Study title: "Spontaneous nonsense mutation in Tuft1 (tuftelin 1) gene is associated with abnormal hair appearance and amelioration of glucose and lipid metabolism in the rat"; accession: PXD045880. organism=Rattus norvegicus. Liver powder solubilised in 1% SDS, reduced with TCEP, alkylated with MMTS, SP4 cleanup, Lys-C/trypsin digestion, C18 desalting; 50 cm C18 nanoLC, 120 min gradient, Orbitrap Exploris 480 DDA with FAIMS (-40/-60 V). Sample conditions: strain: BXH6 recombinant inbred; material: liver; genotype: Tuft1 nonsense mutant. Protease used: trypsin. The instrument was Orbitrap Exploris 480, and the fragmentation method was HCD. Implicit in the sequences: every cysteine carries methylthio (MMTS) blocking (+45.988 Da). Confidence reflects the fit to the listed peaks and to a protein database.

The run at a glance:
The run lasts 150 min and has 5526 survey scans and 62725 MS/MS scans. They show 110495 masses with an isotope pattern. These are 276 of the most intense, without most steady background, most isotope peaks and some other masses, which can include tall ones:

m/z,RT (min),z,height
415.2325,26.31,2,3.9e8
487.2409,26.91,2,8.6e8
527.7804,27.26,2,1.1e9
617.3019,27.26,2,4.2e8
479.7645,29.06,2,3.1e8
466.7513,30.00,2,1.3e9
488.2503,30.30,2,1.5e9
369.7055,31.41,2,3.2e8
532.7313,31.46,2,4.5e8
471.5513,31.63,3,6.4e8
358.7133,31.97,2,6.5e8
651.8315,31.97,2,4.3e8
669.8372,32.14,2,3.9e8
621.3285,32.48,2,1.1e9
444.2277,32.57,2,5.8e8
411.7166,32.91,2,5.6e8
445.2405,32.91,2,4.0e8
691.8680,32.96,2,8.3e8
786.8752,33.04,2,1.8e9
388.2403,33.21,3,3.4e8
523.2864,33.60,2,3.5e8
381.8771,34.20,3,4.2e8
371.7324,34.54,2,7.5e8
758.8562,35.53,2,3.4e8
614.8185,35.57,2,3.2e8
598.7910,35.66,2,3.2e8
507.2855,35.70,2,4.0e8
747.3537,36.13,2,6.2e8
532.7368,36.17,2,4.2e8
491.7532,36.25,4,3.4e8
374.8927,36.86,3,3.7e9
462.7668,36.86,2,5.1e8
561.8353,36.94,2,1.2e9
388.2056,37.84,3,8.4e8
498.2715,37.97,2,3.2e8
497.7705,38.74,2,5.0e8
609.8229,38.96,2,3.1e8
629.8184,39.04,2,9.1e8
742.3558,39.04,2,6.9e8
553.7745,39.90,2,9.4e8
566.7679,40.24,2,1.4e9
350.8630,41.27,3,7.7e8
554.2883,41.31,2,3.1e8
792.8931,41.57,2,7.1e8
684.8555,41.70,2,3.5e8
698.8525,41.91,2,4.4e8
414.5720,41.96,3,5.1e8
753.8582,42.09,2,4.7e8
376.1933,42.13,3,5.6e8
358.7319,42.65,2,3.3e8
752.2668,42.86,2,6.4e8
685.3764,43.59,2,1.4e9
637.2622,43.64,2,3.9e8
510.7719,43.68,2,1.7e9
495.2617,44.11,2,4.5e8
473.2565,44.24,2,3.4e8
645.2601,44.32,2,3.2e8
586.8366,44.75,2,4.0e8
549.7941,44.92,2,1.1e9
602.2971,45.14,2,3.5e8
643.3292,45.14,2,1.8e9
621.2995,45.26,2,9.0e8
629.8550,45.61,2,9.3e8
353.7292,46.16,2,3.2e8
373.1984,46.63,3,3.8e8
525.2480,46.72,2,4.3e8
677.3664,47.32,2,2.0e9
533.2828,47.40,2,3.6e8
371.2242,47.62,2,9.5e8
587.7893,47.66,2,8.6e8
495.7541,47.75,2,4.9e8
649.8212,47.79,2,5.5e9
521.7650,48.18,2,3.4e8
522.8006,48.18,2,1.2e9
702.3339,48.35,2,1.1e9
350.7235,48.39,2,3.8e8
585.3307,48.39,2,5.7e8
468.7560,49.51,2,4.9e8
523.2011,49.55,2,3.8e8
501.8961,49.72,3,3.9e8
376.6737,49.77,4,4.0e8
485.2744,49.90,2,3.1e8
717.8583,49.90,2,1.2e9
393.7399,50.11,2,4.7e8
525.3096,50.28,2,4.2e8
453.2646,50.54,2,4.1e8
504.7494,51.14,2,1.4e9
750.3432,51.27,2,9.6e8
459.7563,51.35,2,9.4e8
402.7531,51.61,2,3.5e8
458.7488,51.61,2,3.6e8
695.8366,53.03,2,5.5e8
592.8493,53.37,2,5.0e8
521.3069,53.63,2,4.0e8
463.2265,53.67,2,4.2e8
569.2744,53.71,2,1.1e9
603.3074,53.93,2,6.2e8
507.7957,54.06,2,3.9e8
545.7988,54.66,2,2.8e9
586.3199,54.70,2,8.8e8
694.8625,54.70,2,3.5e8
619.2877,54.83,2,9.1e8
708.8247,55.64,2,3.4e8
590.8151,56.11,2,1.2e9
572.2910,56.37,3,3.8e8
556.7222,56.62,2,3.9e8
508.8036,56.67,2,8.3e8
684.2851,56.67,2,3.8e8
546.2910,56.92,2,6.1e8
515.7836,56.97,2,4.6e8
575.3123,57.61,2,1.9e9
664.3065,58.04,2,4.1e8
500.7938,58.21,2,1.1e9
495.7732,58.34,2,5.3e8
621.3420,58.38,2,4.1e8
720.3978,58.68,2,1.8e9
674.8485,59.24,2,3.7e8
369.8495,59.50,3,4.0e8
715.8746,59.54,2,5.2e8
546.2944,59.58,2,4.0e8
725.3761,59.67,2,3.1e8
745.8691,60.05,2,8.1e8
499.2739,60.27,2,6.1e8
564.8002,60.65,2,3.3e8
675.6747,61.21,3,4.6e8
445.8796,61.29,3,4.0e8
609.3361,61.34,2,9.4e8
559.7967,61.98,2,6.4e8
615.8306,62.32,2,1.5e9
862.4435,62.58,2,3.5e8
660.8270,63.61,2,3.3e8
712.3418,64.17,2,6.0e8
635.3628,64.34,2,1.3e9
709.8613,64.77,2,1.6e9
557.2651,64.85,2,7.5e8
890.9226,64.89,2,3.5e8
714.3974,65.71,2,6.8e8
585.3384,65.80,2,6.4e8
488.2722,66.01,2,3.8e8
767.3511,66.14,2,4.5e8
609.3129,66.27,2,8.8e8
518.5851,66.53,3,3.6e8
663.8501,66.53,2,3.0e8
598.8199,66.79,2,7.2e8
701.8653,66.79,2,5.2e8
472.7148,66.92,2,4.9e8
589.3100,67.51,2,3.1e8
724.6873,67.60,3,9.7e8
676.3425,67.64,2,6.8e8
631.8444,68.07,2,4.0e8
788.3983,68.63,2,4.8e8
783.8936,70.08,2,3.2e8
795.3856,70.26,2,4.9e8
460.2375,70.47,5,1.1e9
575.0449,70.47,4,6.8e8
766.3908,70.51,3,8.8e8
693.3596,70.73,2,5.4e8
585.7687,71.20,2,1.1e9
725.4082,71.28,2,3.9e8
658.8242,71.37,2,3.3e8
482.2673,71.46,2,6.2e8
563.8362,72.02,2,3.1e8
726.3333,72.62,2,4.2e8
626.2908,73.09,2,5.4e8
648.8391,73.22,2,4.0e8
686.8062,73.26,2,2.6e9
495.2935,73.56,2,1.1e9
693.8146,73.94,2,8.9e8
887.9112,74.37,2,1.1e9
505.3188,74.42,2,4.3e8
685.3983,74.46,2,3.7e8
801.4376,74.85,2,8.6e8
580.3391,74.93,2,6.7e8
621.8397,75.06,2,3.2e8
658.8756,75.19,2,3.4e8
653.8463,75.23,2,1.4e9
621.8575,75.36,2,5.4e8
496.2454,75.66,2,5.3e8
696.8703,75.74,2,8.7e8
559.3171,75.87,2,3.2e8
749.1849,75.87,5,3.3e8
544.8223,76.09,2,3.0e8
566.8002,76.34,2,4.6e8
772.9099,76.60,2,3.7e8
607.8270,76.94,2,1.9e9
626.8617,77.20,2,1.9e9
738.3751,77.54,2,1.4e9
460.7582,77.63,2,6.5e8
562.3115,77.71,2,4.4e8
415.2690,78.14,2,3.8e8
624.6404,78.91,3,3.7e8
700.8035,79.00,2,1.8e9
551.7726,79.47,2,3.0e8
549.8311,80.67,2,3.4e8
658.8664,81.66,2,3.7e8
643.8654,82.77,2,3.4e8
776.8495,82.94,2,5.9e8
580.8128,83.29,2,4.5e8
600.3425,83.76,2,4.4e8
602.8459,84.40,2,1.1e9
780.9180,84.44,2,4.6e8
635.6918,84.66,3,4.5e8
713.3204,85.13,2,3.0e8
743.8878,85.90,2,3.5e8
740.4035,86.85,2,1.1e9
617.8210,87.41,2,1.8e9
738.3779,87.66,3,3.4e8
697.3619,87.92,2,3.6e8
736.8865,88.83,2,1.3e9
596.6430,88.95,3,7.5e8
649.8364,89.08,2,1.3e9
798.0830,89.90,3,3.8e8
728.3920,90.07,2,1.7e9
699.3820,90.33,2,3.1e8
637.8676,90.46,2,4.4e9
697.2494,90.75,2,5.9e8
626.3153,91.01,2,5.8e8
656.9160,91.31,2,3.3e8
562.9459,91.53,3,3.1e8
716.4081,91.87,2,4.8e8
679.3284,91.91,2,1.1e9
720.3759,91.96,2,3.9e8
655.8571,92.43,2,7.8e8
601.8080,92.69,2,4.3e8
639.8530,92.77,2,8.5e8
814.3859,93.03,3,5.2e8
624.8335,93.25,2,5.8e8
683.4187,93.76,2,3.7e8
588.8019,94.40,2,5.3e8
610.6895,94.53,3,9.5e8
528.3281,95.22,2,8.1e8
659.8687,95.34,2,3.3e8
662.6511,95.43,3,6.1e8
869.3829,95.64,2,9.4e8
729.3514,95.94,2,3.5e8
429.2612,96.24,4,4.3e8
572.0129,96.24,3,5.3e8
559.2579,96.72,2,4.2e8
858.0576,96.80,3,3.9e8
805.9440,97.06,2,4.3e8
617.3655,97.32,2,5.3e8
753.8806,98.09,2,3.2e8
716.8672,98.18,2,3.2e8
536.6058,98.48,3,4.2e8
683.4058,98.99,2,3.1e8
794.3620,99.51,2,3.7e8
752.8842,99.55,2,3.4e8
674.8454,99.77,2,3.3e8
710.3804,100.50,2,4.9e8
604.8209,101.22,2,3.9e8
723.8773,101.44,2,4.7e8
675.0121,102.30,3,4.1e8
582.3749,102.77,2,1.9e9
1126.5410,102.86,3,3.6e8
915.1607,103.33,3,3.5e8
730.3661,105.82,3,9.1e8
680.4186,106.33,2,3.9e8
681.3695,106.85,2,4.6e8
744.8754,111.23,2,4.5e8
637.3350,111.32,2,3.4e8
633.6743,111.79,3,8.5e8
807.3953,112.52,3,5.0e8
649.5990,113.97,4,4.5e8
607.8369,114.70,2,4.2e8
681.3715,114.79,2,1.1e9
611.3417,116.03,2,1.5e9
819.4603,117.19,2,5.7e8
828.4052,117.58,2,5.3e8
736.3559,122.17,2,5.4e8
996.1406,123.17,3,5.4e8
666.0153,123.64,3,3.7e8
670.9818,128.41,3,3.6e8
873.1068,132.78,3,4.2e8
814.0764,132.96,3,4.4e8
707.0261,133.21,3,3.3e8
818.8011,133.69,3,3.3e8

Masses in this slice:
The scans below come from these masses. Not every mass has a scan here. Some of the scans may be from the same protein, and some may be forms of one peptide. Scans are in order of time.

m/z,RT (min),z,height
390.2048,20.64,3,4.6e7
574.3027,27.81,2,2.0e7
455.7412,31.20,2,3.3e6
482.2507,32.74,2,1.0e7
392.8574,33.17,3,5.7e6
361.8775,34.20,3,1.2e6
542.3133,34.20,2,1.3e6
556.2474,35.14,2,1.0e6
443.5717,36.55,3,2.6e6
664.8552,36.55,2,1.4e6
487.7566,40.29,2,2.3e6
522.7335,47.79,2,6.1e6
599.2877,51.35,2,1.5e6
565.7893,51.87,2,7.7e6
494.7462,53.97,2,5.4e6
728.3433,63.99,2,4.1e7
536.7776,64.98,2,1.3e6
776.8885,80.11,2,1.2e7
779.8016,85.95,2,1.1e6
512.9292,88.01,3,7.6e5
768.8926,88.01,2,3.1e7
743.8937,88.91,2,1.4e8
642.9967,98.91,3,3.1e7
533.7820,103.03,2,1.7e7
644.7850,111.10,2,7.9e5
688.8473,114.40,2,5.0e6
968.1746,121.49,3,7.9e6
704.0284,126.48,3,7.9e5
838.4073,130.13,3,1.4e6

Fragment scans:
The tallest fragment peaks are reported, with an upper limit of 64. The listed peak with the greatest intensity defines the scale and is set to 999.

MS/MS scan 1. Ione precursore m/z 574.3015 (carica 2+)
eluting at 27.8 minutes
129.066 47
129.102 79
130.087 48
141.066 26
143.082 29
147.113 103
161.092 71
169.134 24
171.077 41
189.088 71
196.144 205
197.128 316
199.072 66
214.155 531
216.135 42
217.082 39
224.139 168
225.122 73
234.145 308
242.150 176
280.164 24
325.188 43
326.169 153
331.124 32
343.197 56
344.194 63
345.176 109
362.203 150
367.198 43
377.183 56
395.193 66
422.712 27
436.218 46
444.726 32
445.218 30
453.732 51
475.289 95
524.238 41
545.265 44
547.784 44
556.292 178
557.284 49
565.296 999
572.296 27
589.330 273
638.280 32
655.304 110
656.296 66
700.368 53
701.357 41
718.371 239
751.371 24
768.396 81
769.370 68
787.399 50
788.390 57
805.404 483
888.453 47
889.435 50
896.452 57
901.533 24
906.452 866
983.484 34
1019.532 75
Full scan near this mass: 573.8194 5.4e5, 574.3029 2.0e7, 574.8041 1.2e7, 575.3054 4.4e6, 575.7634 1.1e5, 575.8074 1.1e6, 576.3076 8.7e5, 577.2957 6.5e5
Candidate peptides:
* QLTSENLQSK | confident, 99%
Assigned peaks: y1-H2O 129.102 | y1-NH3 130.087 | y1 147.113 | internal TS-CO 161.092 | internal TS-H2O 171.077 | internal TS 189.088 | internal SE-H2O 199.072 | a2 214.155 | y2-H2O 216.135 | internal SE 217.082 | b2-H2O 224.139 | b2-NH3 225.122 | y2 234.145 | b2 242.150 | b3-H2O 325.188 | b3-NH3 326.169 | internal SEN 331.124 | b3 343.197 | y3-H2O 344.194 | y3-NH3 345.176 | y3 362.203 | y8-H2O^2 444.726 | y8-NH3^2 445.218 | y8^2 453.732 | y4 475.289 | parent-H2O^2 565.296 | y5 589.330 | b6-H2O 655.304 | y6-H2O 700.368 | y6 718.371 | b7-NH3 769.370 | y7-H2O 787.399 | y7 805.404 | b8-H2O 896.452 | y8 906.452 | b9-H2O 983.484 | y9 1019.532

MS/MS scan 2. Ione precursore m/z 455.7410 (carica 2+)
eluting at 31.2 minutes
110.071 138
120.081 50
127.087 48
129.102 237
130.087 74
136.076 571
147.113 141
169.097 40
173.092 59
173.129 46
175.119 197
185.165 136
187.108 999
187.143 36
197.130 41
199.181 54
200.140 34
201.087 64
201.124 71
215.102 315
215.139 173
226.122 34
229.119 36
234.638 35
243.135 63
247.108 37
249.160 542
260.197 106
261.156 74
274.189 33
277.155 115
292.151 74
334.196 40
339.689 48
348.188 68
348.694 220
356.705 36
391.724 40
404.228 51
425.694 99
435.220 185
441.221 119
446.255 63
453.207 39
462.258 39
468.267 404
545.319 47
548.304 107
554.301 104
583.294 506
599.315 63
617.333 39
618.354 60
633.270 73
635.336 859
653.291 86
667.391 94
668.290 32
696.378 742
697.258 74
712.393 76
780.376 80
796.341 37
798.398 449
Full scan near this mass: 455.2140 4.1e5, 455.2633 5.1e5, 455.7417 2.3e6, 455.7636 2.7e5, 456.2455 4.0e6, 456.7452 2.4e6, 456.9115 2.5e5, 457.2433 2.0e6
Candidate peptides:
* DVLDGHVR | confident, 98%
Assigned peaks: imm. H 110.071 | y1 175.119 | a2 187.108 | b2 215.102 | y4-NH3^2 226.122 | y4^2 234.638 | y2 274.189 | y5^2 292.151 | y6-H2O^2 339.689 | y6^2 348.694 | y4 468.267 | y5 583.294 | y6 696.378

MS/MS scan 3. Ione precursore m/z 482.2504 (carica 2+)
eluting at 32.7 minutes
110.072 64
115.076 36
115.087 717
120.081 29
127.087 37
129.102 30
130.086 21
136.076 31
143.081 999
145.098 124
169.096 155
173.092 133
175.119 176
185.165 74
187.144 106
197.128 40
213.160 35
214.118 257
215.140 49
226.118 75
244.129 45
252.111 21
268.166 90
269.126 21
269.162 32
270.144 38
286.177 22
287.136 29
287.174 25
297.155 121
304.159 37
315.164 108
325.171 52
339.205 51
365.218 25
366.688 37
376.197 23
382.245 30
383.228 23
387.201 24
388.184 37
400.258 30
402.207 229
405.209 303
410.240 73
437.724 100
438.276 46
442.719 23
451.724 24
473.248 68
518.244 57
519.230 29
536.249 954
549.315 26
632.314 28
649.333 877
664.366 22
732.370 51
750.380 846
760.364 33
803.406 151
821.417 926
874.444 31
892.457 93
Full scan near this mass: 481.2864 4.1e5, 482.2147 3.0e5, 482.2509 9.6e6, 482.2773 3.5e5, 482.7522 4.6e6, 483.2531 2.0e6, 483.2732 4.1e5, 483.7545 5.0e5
Candidate peptides:
* AAATLMTER | confident, 99%
Assigned peaks: a2 115.087 | b2 143.081 | internal AT-CO 145.098 | internal AT 173.092 | y1 175.119 | internal TL-CO 187.144 | internal TL-H2O 197.128 | b3 214.118 | internal TL 215.140 | internal AAT-H2O 226.118 | internal AAT 244.129 | internal ATL-H2O 268.166 | internal ATL 286.177 | y2-NH3 287.136 | b4-H2O 297.155 | y2 304.159 | b4 315.164 | y5^2 325.171 | y6-H2O^2 366.688 | y3-H2O 387.201 | y3-NH3 388.184 | y7-H2O^2 402.207 | y3 405.209 | b5-H2O 410.240 | y8-H2O^2 437.724 | parent-H2O^2 473.248 | y4 536.249 | y5 649.333 | y6-H2O 732.370 | y6 750.380 | y7-H2O 803.406 | y7 821.417 | y8-H2O 874.444 | y8 892.457

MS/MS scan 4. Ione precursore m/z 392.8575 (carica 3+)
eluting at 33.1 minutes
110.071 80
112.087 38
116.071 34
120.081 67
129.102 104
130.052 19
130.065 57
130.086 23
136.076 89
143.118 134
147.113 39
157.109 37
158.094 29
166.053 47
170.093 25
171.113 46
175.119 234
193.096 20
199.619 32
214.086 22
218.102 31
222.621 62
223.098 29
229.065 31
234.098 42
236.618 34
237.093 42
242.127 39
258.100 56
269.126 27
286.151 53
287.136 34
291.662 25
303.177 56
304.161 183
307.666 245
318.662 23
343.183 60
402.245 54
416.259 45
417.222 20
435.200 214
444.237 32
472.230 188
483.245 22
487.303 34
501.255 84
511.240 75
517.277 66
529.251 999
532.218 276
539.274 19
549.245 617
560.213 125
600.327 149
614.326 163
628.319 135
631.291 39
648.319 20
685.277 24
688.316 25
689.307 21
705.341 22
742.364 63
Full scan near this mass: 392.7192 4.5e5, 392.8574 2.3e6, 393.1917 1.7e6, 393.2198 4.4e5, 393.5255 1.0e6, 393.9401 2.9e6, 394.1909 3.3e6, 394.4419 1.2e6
Candidate peptides:
* RWEGVNMER | confident, 99%
Assigned peaks: imm. R-NH3 112.087 | y1-H2O 157.109 | y1-NH3 158.094 | y1 175.119 | y3^2 218.102 | b3^2 236.618 | y2-H2O 286.151 | y2-NH3 287.136 | y2 304.161 | y3 435.200 | a3 444.237 | b3 472.230 | a4 501.255 | b4-H2O 511.240 | b4 529.251 | y4-NH3 532.218 | y4 549.245 | a5 600.327 | b5 628.319 | y5-NH3 631.291 | y5 648.319 | y6 705.341 | b6 742.364

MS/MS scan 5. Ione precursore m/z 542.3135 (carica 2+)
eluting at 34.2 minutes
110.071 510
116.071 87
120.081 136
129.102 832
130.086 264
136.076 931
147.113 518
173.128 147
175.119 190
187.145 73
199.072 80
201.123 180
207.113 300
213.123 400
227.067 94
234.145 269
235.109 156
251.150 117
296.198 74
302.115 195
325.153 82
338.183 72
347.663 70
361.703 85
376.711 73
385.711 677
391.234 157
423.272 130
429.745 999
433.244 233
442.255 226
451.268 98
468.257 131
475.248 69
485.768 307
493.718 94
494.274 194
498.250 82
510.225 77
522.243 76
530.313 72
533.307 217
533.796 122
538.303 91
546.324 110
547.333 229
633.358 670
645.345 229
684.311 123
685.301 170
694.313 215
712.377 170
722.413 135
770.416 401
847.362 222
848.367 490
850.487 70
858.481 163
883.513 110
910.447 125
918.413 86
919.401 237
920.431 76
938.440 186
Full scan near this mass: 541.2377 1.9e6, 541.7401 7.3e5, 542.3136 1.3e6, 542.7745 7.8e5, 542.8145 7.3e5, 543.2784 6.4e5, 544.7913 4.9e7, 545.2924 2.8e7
Candidate peptides:
* LSLHSIAQSK | confident, 99%
Assigned peaks: imm. H 110.071 | y1-H2O 129.102 | y1-NH3 130.086 | y1 147.113 | a2 173.128 | b2 201.123 | y2 234.145 | b3-H2O 296.198 | internal SLH 338.183 | y7-H2O^2 376.711 | y7^2 385.711 | a4 423.272 | y4 433.244 | y8^2 442.255 | b4 451.268 | y9^2 485.768 | parent-H2O^2 533.307 | parent-NH3^2 533.796 | b5 538.303 | y5 546.324 | y6 633.358 | b7 722.413 | y7 770.416 | b8 850.487 | y8 883.513

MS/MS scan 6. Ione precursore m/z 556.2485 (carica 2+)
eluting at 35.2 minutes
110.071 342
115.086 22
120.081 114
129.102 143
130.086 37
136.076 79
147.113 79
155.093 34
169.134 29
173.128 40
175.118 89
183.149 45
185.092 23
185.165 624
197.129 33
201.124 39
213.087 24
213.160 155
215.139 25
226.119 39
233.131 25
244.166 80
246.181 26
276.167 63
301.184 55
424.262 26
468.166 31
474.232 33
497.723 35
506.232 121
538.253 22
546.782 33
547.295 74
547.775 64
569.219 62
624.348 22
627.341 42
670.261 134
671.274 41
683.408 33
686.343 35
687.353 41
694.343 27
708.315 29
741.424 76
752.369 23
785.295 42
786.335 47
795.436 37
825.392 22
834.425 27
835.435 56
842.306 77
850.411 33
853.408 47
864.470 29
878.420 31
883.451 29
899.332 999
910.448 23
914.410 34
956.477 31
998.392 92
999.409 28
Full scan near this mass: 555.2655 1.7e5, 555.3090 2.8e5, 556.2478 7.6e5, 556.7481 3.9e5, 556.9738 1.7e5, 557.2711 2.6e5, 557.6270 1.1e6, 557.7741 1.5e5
Candidate peptides:
* LVGGDTTCSGR | confident, 99%
Assigned peaks: y1 175.118 | a2 185.165 | b2 213.160 | y4 468.166 | y5 569.219 | y6 670.261 | y7 785.295 | y8 842.306 | y9 899.332 | y10 998.392

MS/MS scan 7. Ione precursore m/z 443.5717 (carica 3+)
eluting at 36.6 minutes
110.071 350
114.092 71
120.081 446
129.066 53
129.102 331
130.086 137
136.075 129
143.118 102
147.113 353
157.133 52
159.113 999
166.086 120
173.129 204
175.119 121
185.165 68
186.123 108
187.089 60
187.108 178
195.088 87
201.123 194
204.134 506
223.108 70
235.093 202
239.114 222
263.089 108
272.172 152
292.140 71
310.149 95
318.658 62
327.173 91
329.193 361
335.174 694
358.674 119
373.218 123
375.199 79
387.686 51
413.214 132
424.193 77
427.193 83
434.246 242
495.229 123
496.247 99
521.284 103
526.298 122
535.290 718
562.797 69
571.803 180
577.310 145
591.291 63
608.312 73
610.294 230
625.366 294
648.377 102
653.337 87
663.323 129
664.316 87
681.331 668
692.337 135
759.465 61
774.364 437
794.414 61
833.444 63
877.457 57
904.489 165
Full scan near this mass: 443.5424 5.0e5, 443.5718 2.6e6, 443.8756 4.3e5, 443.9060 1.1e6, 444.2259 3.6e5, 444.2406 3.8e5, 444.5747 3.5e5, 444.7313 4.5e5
Candidate peptides:
* SVTHANALTVMGK | confident, 99%
Assigned peaks: imm. H 110.071 | y1-H2O 129.102 | y1-NH3 130.086 | y1 147.113 | a2 159.113 | internal VT-CO 173.129 | y2-H2O 186.123 | b2 187.108 | internal VT 201.123 | y2 204.134 | internal TH 239.114 | internal THA-H2O 292.140 | internal THA 310.149 | y3 335.174 | internal THAN 424.193 | y4 434.246 | b5 496.247 | y10^2 521.284 | y5 535.290 | y11-H2O^2 562.797 | y11^2 571.803 | b6 610.294 | y6 648.377 | a7 653.337 | b7-H2O 663.323 | b7 681.331 | b8 794.414 | b9-H2O 877.457 | y9 904.489

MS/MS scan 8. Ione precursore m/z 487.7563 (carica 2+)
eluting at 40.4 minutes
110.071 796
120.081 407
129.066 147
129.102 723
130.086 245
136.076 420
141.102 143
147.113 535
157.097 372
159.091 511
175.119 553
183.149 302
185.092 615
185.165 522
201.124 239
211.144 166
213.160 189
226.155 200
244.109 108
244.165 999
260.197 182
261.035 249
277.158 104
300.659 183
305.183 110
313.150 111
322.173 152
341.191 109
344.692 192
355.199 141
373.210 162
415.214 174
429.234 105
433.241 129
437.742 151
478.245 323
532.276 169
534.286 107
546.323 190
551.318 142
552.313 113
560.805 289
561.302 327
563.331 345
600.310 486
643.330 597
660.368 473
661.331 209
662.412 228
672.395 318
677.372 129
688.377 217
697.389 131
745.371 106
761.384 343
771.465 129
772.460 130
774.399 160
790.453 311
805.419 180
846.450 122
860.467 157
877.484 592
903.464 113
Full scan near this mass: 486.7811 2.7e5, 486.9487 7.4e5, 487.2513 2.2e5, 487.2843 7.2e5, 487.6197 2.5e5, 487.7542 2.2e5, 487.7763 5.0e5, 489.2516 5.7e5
Candidate peptides:
* AGWNLQASK | confident, 99%
Assigned peaks: b2 129.066 | y1-H2O 129.102 | y1-NH3 130.086 | y1 147.113 | imm. W 159.091 | y3 305.183 | y6-NH3^2 322.173 | y7-NH3^2 415.214 | y4 433.241 | y5 546.323 | y6-NH3 643.330 | y6 660.368 | y7 846.450 | y8 903.464

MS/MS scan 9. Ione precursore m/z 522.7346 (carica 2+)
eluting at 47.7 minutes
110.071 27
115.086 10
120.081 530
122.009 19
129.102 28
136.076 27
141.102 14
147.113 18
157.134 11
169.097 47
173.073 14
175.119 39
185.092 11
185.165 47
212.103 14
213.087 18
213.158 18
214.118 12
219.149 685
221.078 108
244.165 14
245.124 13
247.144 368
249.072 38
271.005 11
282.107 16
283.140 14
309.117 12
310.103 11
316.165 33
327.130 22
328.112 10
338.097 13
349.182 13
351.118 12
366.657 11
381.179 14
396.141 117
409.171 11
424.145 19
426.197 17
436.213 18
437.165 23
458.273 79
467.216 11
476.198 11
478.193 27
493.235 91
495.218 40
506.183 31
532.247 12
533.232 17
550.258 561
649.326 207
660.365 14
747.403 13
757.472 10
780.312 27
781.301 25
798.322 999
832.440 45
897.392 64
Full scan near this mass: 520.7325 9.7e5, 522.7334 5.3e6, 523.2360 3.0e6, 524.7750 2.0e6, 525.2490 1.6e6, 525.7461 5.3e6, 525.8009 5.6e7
Candidate peptides:
* FVCVGGSSSR | confident, 99%
Assigned peaks: imm. F 120.081 | y1 175.119 | internal VGG 214.118 | a2 219.149 | internal VC-CO 221.078 | y2-NH3 245.124 | b2 247.144 | internal VC 249.072 | y7-H2O^2 316.165 | y3 349.182 | b3 396.141 | y4 436.213 | y5 493.235 | y6-H2O 532.247 | y6-NH3 533.232 | y6 550.258 | y7 649.326 | y8-H2O 780.312 | y8-NH3 781.301 | y8 798.322 | y9 897.392

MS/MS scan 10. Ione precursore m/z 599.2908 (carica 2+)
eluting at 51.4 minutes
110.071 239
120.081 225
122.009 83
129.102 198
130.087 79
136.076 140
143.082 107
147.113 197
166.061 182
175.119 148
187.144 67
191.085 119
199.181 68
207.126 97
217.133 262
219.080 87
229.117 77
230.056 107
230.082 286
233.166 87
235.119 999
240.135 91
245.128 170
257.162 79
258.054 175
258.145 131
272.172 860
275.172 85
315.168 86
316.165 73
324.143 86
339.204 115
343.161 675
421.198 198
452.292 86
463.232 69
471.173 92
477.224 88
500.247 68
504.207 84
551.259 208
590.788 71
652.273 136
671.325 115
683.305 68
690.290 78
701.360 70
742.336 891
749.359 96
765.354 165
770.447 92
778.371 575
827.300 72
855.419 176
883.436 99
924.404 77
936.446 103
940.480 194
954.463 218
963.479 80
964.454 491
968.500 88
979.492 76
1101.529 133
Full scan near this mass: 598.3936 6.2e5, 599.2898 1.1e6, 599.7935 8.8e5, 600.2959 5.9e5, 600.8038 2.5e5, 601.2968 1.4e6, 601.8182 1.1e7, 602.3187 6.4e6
Candidate peptides:
* NDLLPEEDPR | confident, 98%
Assigned peaks: y1 175.119 | y2 272.172 | a3 315.168 | b3 343.161 | internal PEED 471.173 | y6 742.336 | y7 855.419 | y8 968.500

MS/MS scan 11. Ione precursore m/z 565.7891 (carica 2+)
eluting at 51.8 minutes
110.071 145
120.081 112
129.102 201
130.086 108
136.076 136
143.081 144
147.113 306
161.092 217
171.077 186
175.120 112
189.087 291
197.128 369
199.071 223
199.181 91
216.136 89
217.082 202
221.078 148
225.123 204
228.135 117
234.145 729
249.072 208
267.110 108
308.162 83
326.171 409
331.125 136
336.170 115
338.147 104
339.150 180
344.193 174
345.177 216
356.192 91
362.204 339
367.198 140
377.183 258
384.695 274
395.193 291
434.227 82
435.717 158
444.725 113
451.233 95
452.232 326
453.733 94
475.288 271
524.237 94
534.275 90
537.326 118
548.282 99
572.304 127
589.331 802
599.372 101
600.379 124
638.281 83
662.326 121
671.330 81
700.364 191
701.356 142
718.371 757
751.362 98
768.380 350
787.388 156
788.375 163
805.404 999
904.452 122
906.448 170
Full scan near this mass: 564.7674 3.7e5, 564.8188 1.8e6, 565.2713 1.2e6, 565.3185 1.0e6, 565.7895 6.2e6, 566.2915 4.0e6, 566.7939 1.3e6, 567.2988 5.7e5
Compared with scan 1, this peptide measures about 17.02 Da lighter. The peaks in common include that scan's y2, y3, y4, y5, y6, y7, y8 and y8^2. Shifted by that mass: scan 1's b2 to 225.123, b3 to 326.171.
Candidate peptides:
* (pyro)-QLTSENLQSK | confident, 99%
Assigned peaks: y1-H2O 129.102 | y1-NH3 130.086 | y1 147.113 | internal TS-CO 161.092 | internal TS-H2O 171.077 | internal TS 189.087 | a2 197.128 | internal SE-H2O 199.071 | y2-H2O 216.136 | internal SE 217.082 | b2 225.123 | internal NL 228.135 | y2 234.145 | b3-H2O 308.162 | b3 326.171 | internal SEN 331.125 | y3-H2O 344.193 | y3-NH3 345.177 | internal NLQ 356.192 | y3 362.204 | b4-H2O 395.193 | y8-H2O^2 444.725 | y8^2 453.733 | y4 475.288 | b5-H2O 524.237 | y5-NH3 572.304 | y5 589.331 | b6-H2O 638.281 | y6-H2O 700.364 | y6 718.371 | b7-H2O 751.362 | y7-H2O 787.388 | y7-NH3 788.375 | y7 805.404 | y8 906.448

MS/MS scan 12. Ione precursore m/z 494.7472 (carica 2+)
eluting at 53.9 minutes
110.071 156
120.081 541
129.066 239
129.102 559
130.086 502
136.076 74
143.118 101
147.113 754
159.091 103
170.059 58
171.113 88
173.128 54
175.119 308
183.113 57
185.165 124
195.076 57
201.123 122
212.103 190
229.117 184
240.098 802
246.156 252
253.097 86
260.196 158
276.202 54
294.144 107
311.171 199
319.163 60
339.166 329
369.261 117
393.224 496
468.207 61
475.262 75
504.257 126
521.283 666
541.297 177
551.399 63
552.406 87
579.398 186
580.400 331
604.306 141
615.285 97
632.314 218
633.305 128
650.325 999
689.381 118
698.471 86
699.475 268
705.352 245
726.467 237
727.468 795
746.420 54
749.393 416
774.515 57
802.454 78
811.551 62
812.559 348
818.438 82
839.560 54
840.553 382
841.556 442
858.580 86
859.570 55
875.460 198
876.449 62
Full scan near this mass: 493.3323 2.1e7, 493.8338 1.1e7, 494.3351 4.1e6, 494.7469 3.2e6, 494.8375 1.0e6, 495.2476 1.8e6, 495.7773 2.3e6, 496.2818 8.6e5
Candidate peptides:
* (pyro)-QQVEQFAR | confident, 99%
Assigned peaks: imm. F 120.081 | y1 175.119 | a2 212.103 | b2 240.098 | y2 246.156 | a3 311.171 | b3 339.166 | y3 393.224 | b4 468.207 | y4-NH3 504.257 | y4 521.283 | y5-H2O 632.314 | y5 650.325 | y6 749.393

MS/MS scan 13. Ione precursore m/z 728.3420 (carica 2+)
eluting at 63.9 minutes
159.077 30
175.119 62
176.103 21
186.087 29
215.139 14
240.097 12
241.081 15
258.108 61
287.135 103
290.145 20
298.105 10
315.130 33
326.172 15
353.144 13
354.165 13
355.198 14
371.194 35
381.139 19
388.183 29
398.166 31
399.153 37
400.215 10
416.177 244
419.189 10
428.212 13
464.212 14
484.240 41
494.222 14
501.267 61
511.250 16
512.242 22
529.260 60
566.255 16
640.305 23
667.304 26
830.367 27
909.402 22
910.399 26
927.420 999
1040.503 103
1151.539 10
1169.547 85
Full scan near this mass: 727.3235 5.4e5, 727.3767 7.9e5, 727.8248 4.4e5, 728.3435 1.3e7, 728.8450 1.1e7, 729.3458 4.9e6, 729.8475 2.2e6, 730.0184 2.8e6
Candidate peptides:
* TGQEIPYTFEDR | confident, 99%
Assigned peaks: b2 159.077 | y1 175.119 | internal GQ 186.087 | internal QE-H2O 240.097 | internal QE 258.108 | b3 287.135 | y2 290.145 | internal GQE 315.130 | internal QEI 371.194 | a4 388.183 | b4-H2O 398.166 | b4-NH3 399.153 | b4 416.177 | y3 419.189 | internal GQEI 428.212 | y7^2 464.212 | a5 501.267 | b5-H2O 511.250 | b5 529.260 | y4 566.255 | y10-H2O^2 640.305 | y5 667.304 | y6 830.367 | y7-H2O 909.402 | y7-NH3 910.399 | y7 927.420 | y8 1040.503 | y9-H2O 1151.539 | y9 1169.547

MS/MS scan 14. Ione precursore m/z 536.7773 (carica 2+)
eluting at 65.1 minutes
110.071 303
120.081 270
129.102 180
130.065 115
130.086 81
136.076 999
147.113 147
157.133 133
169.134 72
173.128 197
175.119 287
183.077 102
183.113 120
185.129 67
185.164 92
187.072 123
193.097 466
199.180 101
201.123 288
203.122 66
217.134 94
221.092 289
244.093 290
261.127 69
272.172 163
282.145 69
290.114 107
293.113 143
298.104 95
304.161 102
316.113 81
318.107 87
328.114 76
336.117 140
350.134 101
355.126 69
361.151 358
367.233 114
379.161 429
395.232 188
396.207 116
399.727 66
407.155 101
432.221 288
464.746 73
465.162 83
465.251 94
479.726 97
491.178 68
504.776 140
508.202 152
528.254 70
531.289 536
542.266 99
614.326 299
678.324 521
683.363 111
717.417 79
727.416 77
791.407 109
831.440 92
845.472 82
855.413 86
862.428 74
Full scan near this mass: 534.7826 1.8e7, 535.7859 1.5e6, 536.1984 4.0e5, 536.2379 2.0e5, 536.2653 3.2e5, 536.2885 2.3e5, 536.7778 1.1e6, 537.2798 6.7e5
Candidate peptides:
* (pyro)-QVALM(ox)VQER | confident, 99%
Assigned peaks: y1 175.119 | a2 183.113 | b2-H2O 193.097 | b3 282.145 | y2 304.161 | a4 367.233 | b4 395.232 | y6^2 396.207 | y3 432.221 | parent-CH4SO^2 504.776 | y4 531.289 | b5 542.266 | y5-CH4SO 614.326 | y5 678.324 | y6 791.407

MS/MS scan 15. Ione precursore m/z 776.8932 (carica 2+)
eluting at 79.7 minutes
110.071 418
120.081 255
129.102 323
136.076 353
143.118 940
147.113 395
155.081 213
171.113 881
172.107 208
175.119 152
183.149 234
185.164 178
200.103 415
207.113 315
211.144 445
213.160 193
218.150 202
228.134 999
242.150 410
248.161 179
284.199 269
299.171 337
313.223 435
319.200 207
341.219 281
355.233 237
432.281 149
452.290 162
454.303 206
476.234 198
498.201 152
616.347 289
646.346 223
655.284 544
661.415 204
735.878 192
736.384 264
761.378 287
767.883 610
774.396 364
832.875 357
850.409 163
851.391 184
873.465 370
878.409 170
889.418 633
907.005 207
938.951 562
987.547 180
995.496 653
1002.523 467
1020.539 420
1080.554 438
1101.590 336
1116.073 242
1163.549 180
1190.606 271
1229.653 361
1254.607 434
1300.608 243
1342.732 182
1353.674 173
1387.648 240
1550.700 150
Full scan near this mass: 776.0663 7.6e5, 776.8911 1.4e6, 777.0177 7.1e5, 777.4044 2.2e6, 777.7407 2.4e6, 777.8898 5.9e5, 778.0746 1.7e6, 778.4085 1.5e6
Candidate peptides:
* QAVSM(ox)FVQAVEEAK | confident, 99%
Assigned peaks: imm. F 120.081 | y1-H2O 129.102 | y1 147.113 | a2 172.107 | b2 200.103 | y2 218.150 | b3 299.171 | y4 476.234 | y6 646.346 | parent-H2O^2 767.883 | y7 774.396 | y8 873.465 | b8-H2O 889.418 | y9-H2O 1002.523 | y9 1020.539 | y11-CH4SO 1190.606 | y11 1254.607 | y12 1353.674

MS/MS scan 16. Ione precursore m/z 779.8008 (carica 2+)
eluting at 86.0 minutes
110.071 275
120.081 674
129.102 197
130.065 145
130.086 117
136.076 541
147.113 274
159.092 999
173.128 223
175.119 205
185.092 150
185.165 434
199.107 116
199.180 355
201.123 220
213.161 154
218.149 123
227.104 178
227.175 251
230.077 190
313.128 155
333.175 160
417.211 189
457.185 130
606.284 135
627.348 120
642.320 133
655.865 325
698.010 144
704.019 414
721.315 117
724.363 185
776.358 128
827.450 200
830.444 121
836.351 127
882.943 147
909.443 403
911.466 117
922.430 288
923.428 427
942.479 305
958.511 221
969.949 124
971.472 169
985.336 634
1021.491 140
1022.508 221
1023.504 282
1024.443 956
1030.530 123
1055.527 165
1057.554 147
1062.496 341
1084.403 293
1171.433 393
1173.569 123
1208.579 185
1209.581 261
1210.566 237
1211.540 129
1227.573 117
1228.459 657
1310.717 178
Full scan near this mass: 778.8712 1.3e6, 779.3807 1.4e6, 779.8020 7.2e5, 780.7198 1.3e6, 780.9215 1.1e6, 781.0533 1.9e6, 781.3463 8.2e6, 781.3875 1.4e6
Candidate peptides:
* GSWGSVCDDSWGEK | confident, 99%
Assigned peaks: y1-H2O 129.102 | y1-NH3 130.086 | y1 147.113 | imm. W 159.092 | b3-H2O 313.128 | y3 333.175 | b5-H2O 457.185 | y5 606.284 | y6 721.315 | y7 836.351 | y8 985.336 | y9 1084.403 | y10 1171.433 | y11 1228.459

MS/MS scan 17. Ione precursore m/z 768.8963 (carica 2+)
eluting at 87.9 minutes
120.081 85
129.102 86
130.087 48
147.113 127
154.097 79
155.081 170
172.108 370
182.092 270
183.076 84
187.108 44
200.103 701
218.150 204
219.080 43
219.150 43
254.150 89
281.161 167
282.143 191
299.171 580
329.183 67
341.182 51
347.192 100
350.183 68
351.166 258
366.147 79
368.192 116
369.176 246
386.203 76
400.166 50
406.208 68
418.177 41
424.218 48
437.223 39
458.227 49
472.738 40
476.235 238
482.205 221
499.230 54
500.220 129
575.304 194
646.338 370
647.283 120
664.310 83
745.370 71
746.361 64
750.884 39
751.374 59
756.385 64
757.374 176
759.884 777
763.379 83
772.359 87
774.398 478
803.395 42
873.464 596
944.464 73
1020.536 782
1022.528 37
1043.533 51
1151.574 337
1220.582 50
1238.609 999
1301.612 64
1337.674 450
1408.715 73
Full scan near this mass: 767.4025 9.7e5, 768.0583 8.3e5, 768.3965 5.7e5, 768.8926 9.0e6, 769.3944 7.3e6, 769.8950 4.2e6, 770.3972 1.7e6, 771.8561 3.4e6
Compared with scan 15, this peptide measures about 15.99 Da lighter. Shared peaks include that scan's b3, y1, y2, y4, y6, y7, y8 and y9. Moved by the same mass: that scan's y11 to 1238.609, y12 to 1337.674.
Candidate peptides:
* QAVSMFVQAVEEAK | confident, 99%
Assigned peaks: imm. F 120.081 | y1-H2O 129.102 | y1-NH3 130.087 | y1 147.113 | a2 172.108 | b2-H2O 182.092 | b2-NH3 183.076 | internal VS 187.108 | b2 200.103 | y2 218.150 | internal SM 219.080 | b3-H2O 281.161 | b3-NH3 282.143 | b3 299.171 | y3-H2O 329.183 | y3 347.192 | internal SMF 366.147 | b4-H2O 368.192 | b4-NH3 369.176 | b4 386.203 | y4-H2O 458.227 | y4 476.235 | b5-H2O 499.230 | b5-NH3 500.220 | y5 575.304 | y6 646.338 | b6-NH3 647.283 | b6 664.310 | b7-H2O 745.370 | y7-H2O 756.385 | y7-NH3 757.374 | parent-H2O^2 759.884 | b7 763.379 | y7 774.398 | y8 873.464 | b9-H2O 944.464 | y9 1020.536 | b10-H2O 1043.533 | y10 1151.574 | y11 1238.609 | b12-H2O 1301.612 | y12 1337.674 | y13 1408.715

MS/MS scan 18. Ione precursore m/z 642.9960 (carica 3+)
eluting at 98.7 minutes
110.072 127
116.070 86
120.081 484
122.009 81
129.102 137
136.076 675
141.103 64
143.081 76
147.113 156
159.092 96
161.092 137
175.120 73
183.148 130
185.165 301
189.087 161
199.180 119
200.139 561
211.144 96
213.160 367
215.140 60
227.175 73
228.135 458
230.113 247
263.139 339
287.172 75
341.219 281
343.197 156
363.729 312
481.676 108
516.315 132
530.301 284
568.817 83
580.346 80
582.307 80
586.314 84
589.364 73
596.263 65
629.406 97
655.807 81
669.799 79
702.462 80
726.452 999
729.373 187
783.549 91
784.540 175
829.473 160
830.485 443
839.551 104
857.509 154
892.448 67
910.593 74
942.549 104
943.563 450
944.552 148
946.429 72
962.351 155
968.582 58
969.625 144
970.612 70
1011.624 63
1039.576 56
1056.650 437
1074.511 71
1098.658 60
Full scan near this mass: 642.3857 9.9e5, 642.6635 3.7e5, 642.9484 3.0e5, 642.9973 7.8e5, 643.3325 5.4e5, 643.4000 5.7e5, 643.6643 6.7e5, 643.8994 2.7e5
Candidate peptides:
* STCTINYSTALPLAQGIK | probable, 90%
Assigned peaks: y1-H2O 129.102 | imm. Y 136.076 | y1 147.113 | a2 161.092 | b2 189.087 | y7^2 363.729 | y5 516.315 | internal PLAQGI 580.346 | y6 629.406 | y7 726.452 | y10 1011.624 | y11 1098.658

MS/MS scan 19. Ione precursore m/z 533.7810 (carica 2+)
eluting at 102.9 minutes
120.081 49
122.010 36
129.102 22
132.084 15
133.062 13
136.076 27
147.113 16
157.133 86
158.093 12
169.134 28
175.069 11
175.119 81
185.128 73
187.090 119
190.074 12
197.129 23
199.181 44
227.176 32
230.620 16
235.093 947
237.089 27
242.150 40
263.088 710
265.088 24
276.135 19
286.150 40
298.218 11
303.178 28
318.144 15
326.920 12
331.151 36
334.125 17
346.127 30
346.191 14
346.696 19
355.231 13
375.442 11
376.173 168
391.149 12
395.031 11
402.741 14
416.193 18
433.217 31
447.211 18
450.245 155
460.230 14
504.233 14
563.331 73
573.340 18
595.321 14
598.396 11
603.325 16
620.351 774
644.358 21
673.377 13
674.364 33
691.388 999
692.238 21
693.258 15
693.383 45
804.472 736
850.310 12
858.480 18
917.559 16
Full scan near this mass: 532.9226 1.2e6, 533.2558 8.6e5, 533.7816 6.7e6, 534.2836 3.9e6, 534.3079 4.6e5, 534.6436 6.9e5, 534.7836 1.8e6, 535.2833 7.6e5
Candidate peptides:
* CLLAGLFQR | confident, 99%
Assigned peaks: imm. F 120.081 | a1 122.010 | internal LA-CO 157.133 | y1-NH3 158.093 | y1 175.119 | internal LA 185.128 | internal LL-CO 199.181 | internal LL 227.176 | a2 235.093 | internal LAG 242.150 | b2 263.088 | internal FQ 276.135 | y2-NH3 286.150 | y2 303.178 | internal LLAG 355.231 | b3 376.173 | y7^2 402.741 | y3-NH3 433.217 | b4 447.211 | y3 450.245 | b5 504.233 | y4 563.331 | y5-NH3 603.325 | y5 620.351 | y6-NH3 674.364 | y6 691.388 | y7 804.472 | y8 917.559

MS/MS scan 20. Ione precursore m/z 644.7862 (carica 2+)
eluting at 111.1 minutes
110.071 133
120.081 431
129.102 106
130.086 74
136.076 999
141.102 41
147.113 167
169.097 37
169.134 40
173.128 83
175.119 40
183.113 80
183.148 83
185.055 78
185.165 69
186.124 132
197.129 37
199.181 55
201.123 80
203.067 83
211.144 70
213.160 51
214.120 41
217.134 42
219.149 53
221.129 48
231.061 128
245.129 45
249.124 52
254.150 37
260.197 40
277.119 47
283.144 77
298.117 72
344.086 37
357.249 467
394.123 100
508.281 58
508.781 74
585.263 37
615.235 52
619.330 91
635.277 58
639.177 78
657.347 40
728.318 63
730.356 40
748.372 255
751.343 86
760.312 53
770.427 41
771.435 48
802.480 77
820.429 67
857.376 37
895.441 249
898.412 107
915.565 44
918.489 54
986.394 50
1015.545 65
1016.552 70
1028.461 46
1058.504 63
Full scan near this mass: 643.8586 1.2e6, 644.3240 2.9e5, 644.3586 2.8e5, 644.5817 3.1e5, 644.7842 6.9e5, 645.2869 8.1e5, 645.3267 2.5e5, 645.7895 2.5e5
Candidate peptides:
* DDYFECIPLK | confident, 99%
Assigned peaks: imm. F 120.081 | y1-H2O 129.102 | y1-NH3 130.086 | imm. Y 136.076 | y1 147.113 | internal IP-CO 183.148 | a2 203.067 | internal IP 211.144 | b2 231.061 | internal FE-CO 249.124 | y2 260.197 | internal FE 277.119 | y3 357.249 | b3 394.123 | y5 619.330 | y6-H2O 730.356 | y6 748.372 | y7 895.441 | y8 1058.504

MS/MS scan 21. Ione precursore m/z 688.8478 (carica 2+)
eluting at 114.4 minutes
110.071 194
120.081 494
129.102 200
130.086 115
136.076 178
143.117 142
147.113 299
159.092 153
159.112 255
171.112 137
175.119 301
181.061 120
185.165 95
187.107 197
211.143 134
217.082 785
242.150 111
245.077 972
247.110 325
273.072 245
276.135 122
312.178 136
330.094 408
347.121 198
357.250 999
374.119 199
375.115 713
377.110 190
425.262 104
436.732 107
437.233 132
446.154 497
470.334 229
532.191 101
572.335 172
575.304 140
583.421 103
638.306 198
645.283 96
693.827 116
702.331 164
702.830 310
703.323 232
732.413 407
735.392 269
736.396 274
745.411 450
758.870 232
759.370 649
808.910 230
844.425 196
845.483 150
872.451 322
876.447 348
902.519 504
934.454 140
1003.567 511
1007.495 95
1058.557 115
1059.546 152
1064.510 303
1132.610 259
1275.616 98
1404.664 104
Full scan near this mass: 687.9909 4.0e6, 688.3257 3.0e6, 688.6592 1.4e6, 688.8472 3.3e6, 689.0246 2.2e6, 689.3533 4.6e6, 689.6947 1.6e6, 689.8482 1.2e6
Candidate peptides:
* DEETGLCLLPLK | confident, 99%
Assigned peaks: y1-H2O 129.102 | y1-NH3 130.086 | y1 147.113 | a2 217.082 | b2 245.077 | y3 357.250 | b3 374.119 | y4 470.334 | b5 532.191 | y5 583.421 | y6 732.413 | y8 902.519 | y9 1003.567 | y10 1132.610

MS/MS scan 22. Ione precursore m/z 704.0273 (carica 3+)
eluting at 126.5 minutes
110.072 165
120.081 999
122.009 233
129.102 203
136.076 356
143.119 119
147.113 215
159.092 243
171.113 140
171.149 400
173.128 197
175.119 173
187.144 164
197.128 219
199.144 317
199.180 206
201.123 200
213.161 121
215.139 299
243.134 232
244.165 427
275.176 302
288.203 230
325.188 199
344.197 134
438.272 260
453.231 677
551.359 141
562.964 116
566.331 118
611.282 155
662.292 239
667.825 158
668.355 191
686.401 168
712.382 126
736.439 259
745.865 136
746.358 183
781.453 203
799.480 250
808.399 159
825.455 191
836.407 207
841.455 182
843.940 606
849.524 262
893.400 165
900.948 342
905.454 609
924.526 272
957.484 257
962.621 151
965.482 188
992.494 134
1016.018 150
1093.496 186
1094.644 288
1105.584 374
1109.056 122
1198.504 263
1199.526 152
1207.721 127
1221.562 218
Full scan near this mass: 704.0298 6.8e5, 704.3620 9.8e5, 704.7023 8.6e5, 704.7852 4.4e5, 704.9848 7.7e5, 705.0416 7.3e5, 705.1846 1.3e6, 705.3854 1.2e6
Candidate peptides:
* LTFPGGLLIGCSPGFM(ox)NVPK | probable, 90%
Assigned peaks: imm. F 120.081 | y1-H2O 129.102 | y1 147.113 | a2 187.144 | b2-H2O 197.128 | b2 215.139 | y2 244.165 | internal PGGL 325.188 | b3-H2O 344.197 | internal PGGLL 438.272 | y8^2 453.231 | internal PGGLLI 551.359 | internal PGFM(ox)NV 662.292 | b8-H2O 781.453 | b8 799.480 | y7 808.399 | y8-CH4SO 841.455 | y8 905.454 | y9 992.494 | y11 1198.504

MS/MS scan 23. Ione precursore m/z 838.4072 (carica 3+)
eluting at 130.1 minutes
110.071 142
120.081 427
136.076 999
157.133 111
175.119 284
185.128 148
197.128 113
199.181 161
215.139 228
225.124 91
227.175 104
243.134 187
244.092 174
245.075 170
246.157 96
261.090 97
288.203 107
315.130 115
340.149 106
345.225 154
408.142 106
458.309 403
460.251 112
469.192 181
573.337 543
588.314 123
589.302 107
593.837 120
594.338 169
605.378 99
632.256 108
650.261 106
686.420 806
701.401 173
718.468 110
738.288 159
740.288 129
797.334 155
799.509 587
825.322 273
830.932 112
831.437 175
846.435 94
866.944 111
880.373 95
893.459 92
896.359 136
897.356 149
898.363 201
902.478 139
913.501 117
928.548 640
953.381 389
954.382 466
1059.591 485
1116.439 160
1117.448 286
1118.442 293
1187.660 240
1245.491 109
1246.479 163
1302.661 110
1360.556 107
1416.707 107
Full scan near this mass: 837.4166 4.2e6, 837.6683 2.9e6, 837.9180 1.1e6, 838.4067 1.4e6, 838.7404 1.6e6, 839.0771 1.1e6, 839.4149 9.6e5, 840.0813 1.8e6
Candidate peptides:
* ELDEYFTQANDQMEIIDGLIR | confident, 99%
Assigned peaks: imm. F 120.081 | imm. Y 136.076 | y1 175.119 | internal II-CO 199.181 | a2 215.139 | b2-H2O 225.124 | internal II 227.175 | b2 243.134 | internal DQ 244.092 | internal ME 261.090 | y2 288.203 | b3-H2O 340.149 | internal DEY 408.142 | y4 458.309 | b4-H2O 469.192 | y5 573.337 | b5-H2O 632.256 | b5 650.261 | y6 686.420 | b6 797.334 | y7 799.509 | b7-H2O 880.373 | y8 928.548 | y9 1059.591 | y10 1187.660 | y11 1302.661 | y12 1416.707

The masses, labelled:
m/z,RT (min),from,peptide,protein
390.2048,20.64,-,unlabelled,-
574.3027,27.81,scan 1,QLTSENLQSK,Etfdh
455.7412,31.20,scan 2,DVLDGHVR,Dsp
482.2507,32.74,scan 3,AAATLMTER,Slc4a1
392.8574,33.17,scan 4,RWEGVNMER,Etfdh
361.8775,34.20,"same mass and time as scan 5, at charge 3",LSLHSIAQSK,Vav2
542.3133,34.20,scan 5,LSLHSIAQSK,Vav2
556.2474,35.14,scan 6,LVGGDTTCSGR,Cd5l
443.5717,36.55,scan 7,SVTHANALTVMGK,Slc4a1
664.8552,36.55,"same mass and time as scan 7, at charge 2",SVTHANALTVMGK,Slc4a1
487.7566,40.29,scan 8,AGWNLQASK,Cd5l
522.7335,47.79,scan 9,FVCVGGSSSR,Upp1
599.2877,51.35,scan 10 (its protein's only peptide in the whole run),NDLLPEEDPR,Oma1 (rests on one peptide)
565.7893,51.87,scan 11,(pyro)-QLTSENLQSK,Etfdh
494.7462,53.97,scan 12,(pyro)-QQVEQFAR,Shmt2
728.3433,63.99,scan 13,TGQEIPYTFEDR,Shmt2
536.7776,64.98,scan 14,(pyro)-QVALM(ox)VQER,Aldh7a1
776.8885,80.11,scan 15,QAVSM(ox)FVQAVEEAK,Aldh7a1
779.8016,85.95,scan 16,GSWGSVCDDSWGEK,Cd5l
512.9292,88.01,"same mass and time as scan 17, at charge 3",QAVSMFVQAVEEAK,Aldh7a1
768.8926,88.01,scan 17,QAVSMFVQAVEEAK,Aldh7a1
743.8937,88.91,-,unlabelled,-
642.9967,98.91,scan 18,STCTINYSTALPLAQGIK,Aldh7a1
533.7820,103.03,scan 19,CLLAGLFQR,Acp6
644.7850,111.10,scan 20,DDYFECIPLK,Clmn
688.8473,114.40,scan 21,DEETGLCLLPLK,Dsp
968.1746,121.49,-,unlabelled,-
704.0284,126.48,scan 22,LTFPGGLLIGCSPGFM(ox)NVPK,Etfdh
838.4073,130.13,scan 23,ELDEYFTQANDQMEIIDGLIR,Dsp

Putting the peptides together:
- Scans 1, 4, 11 and 22: 3 peptides of Electron transfer flavoprotein-ubiquinone oxidoreductase, mitochondrial (Etfdh, Q6UPE1). These scans cover residues 55-63, 376-395 and 416-425 of its 616 residues.
- Scans 2, 21 and 23: 3 peptides of Desmoplakin (Dsp, F1LMV6). These scans cover residues 115-135, 1645-1652 and 2443-2454 of its 2877 residues.
- Scans 3 and 7: 2 peptides of Band 3 anion transport protein (Slc4a1, P23562). These scans cover residues 297-305 and 747-759 of its 927 residues.
- Scans 6, 8 and 16: 3 peptides of Cd5 molecule-like (Cd5l, A6J603). These scans cover residues 164-172, 244-254 and 261-274 of its 346 residues.
- Scans 12 and 13: 2 peptides of Serine hydroxymethyltransferase (Shmt2, A6HQW0). These scans cover residues 303-314 and 504-511 of its 521 residues.
- Scans 14, 15, 17 and 18: 3 peptides of Alpha-aminoadipic semialdehyde dehydrogenase (Aldh7a1, Q64057). These scans cover residues 281-289, 376-389 and 520-537 of its 539 residues.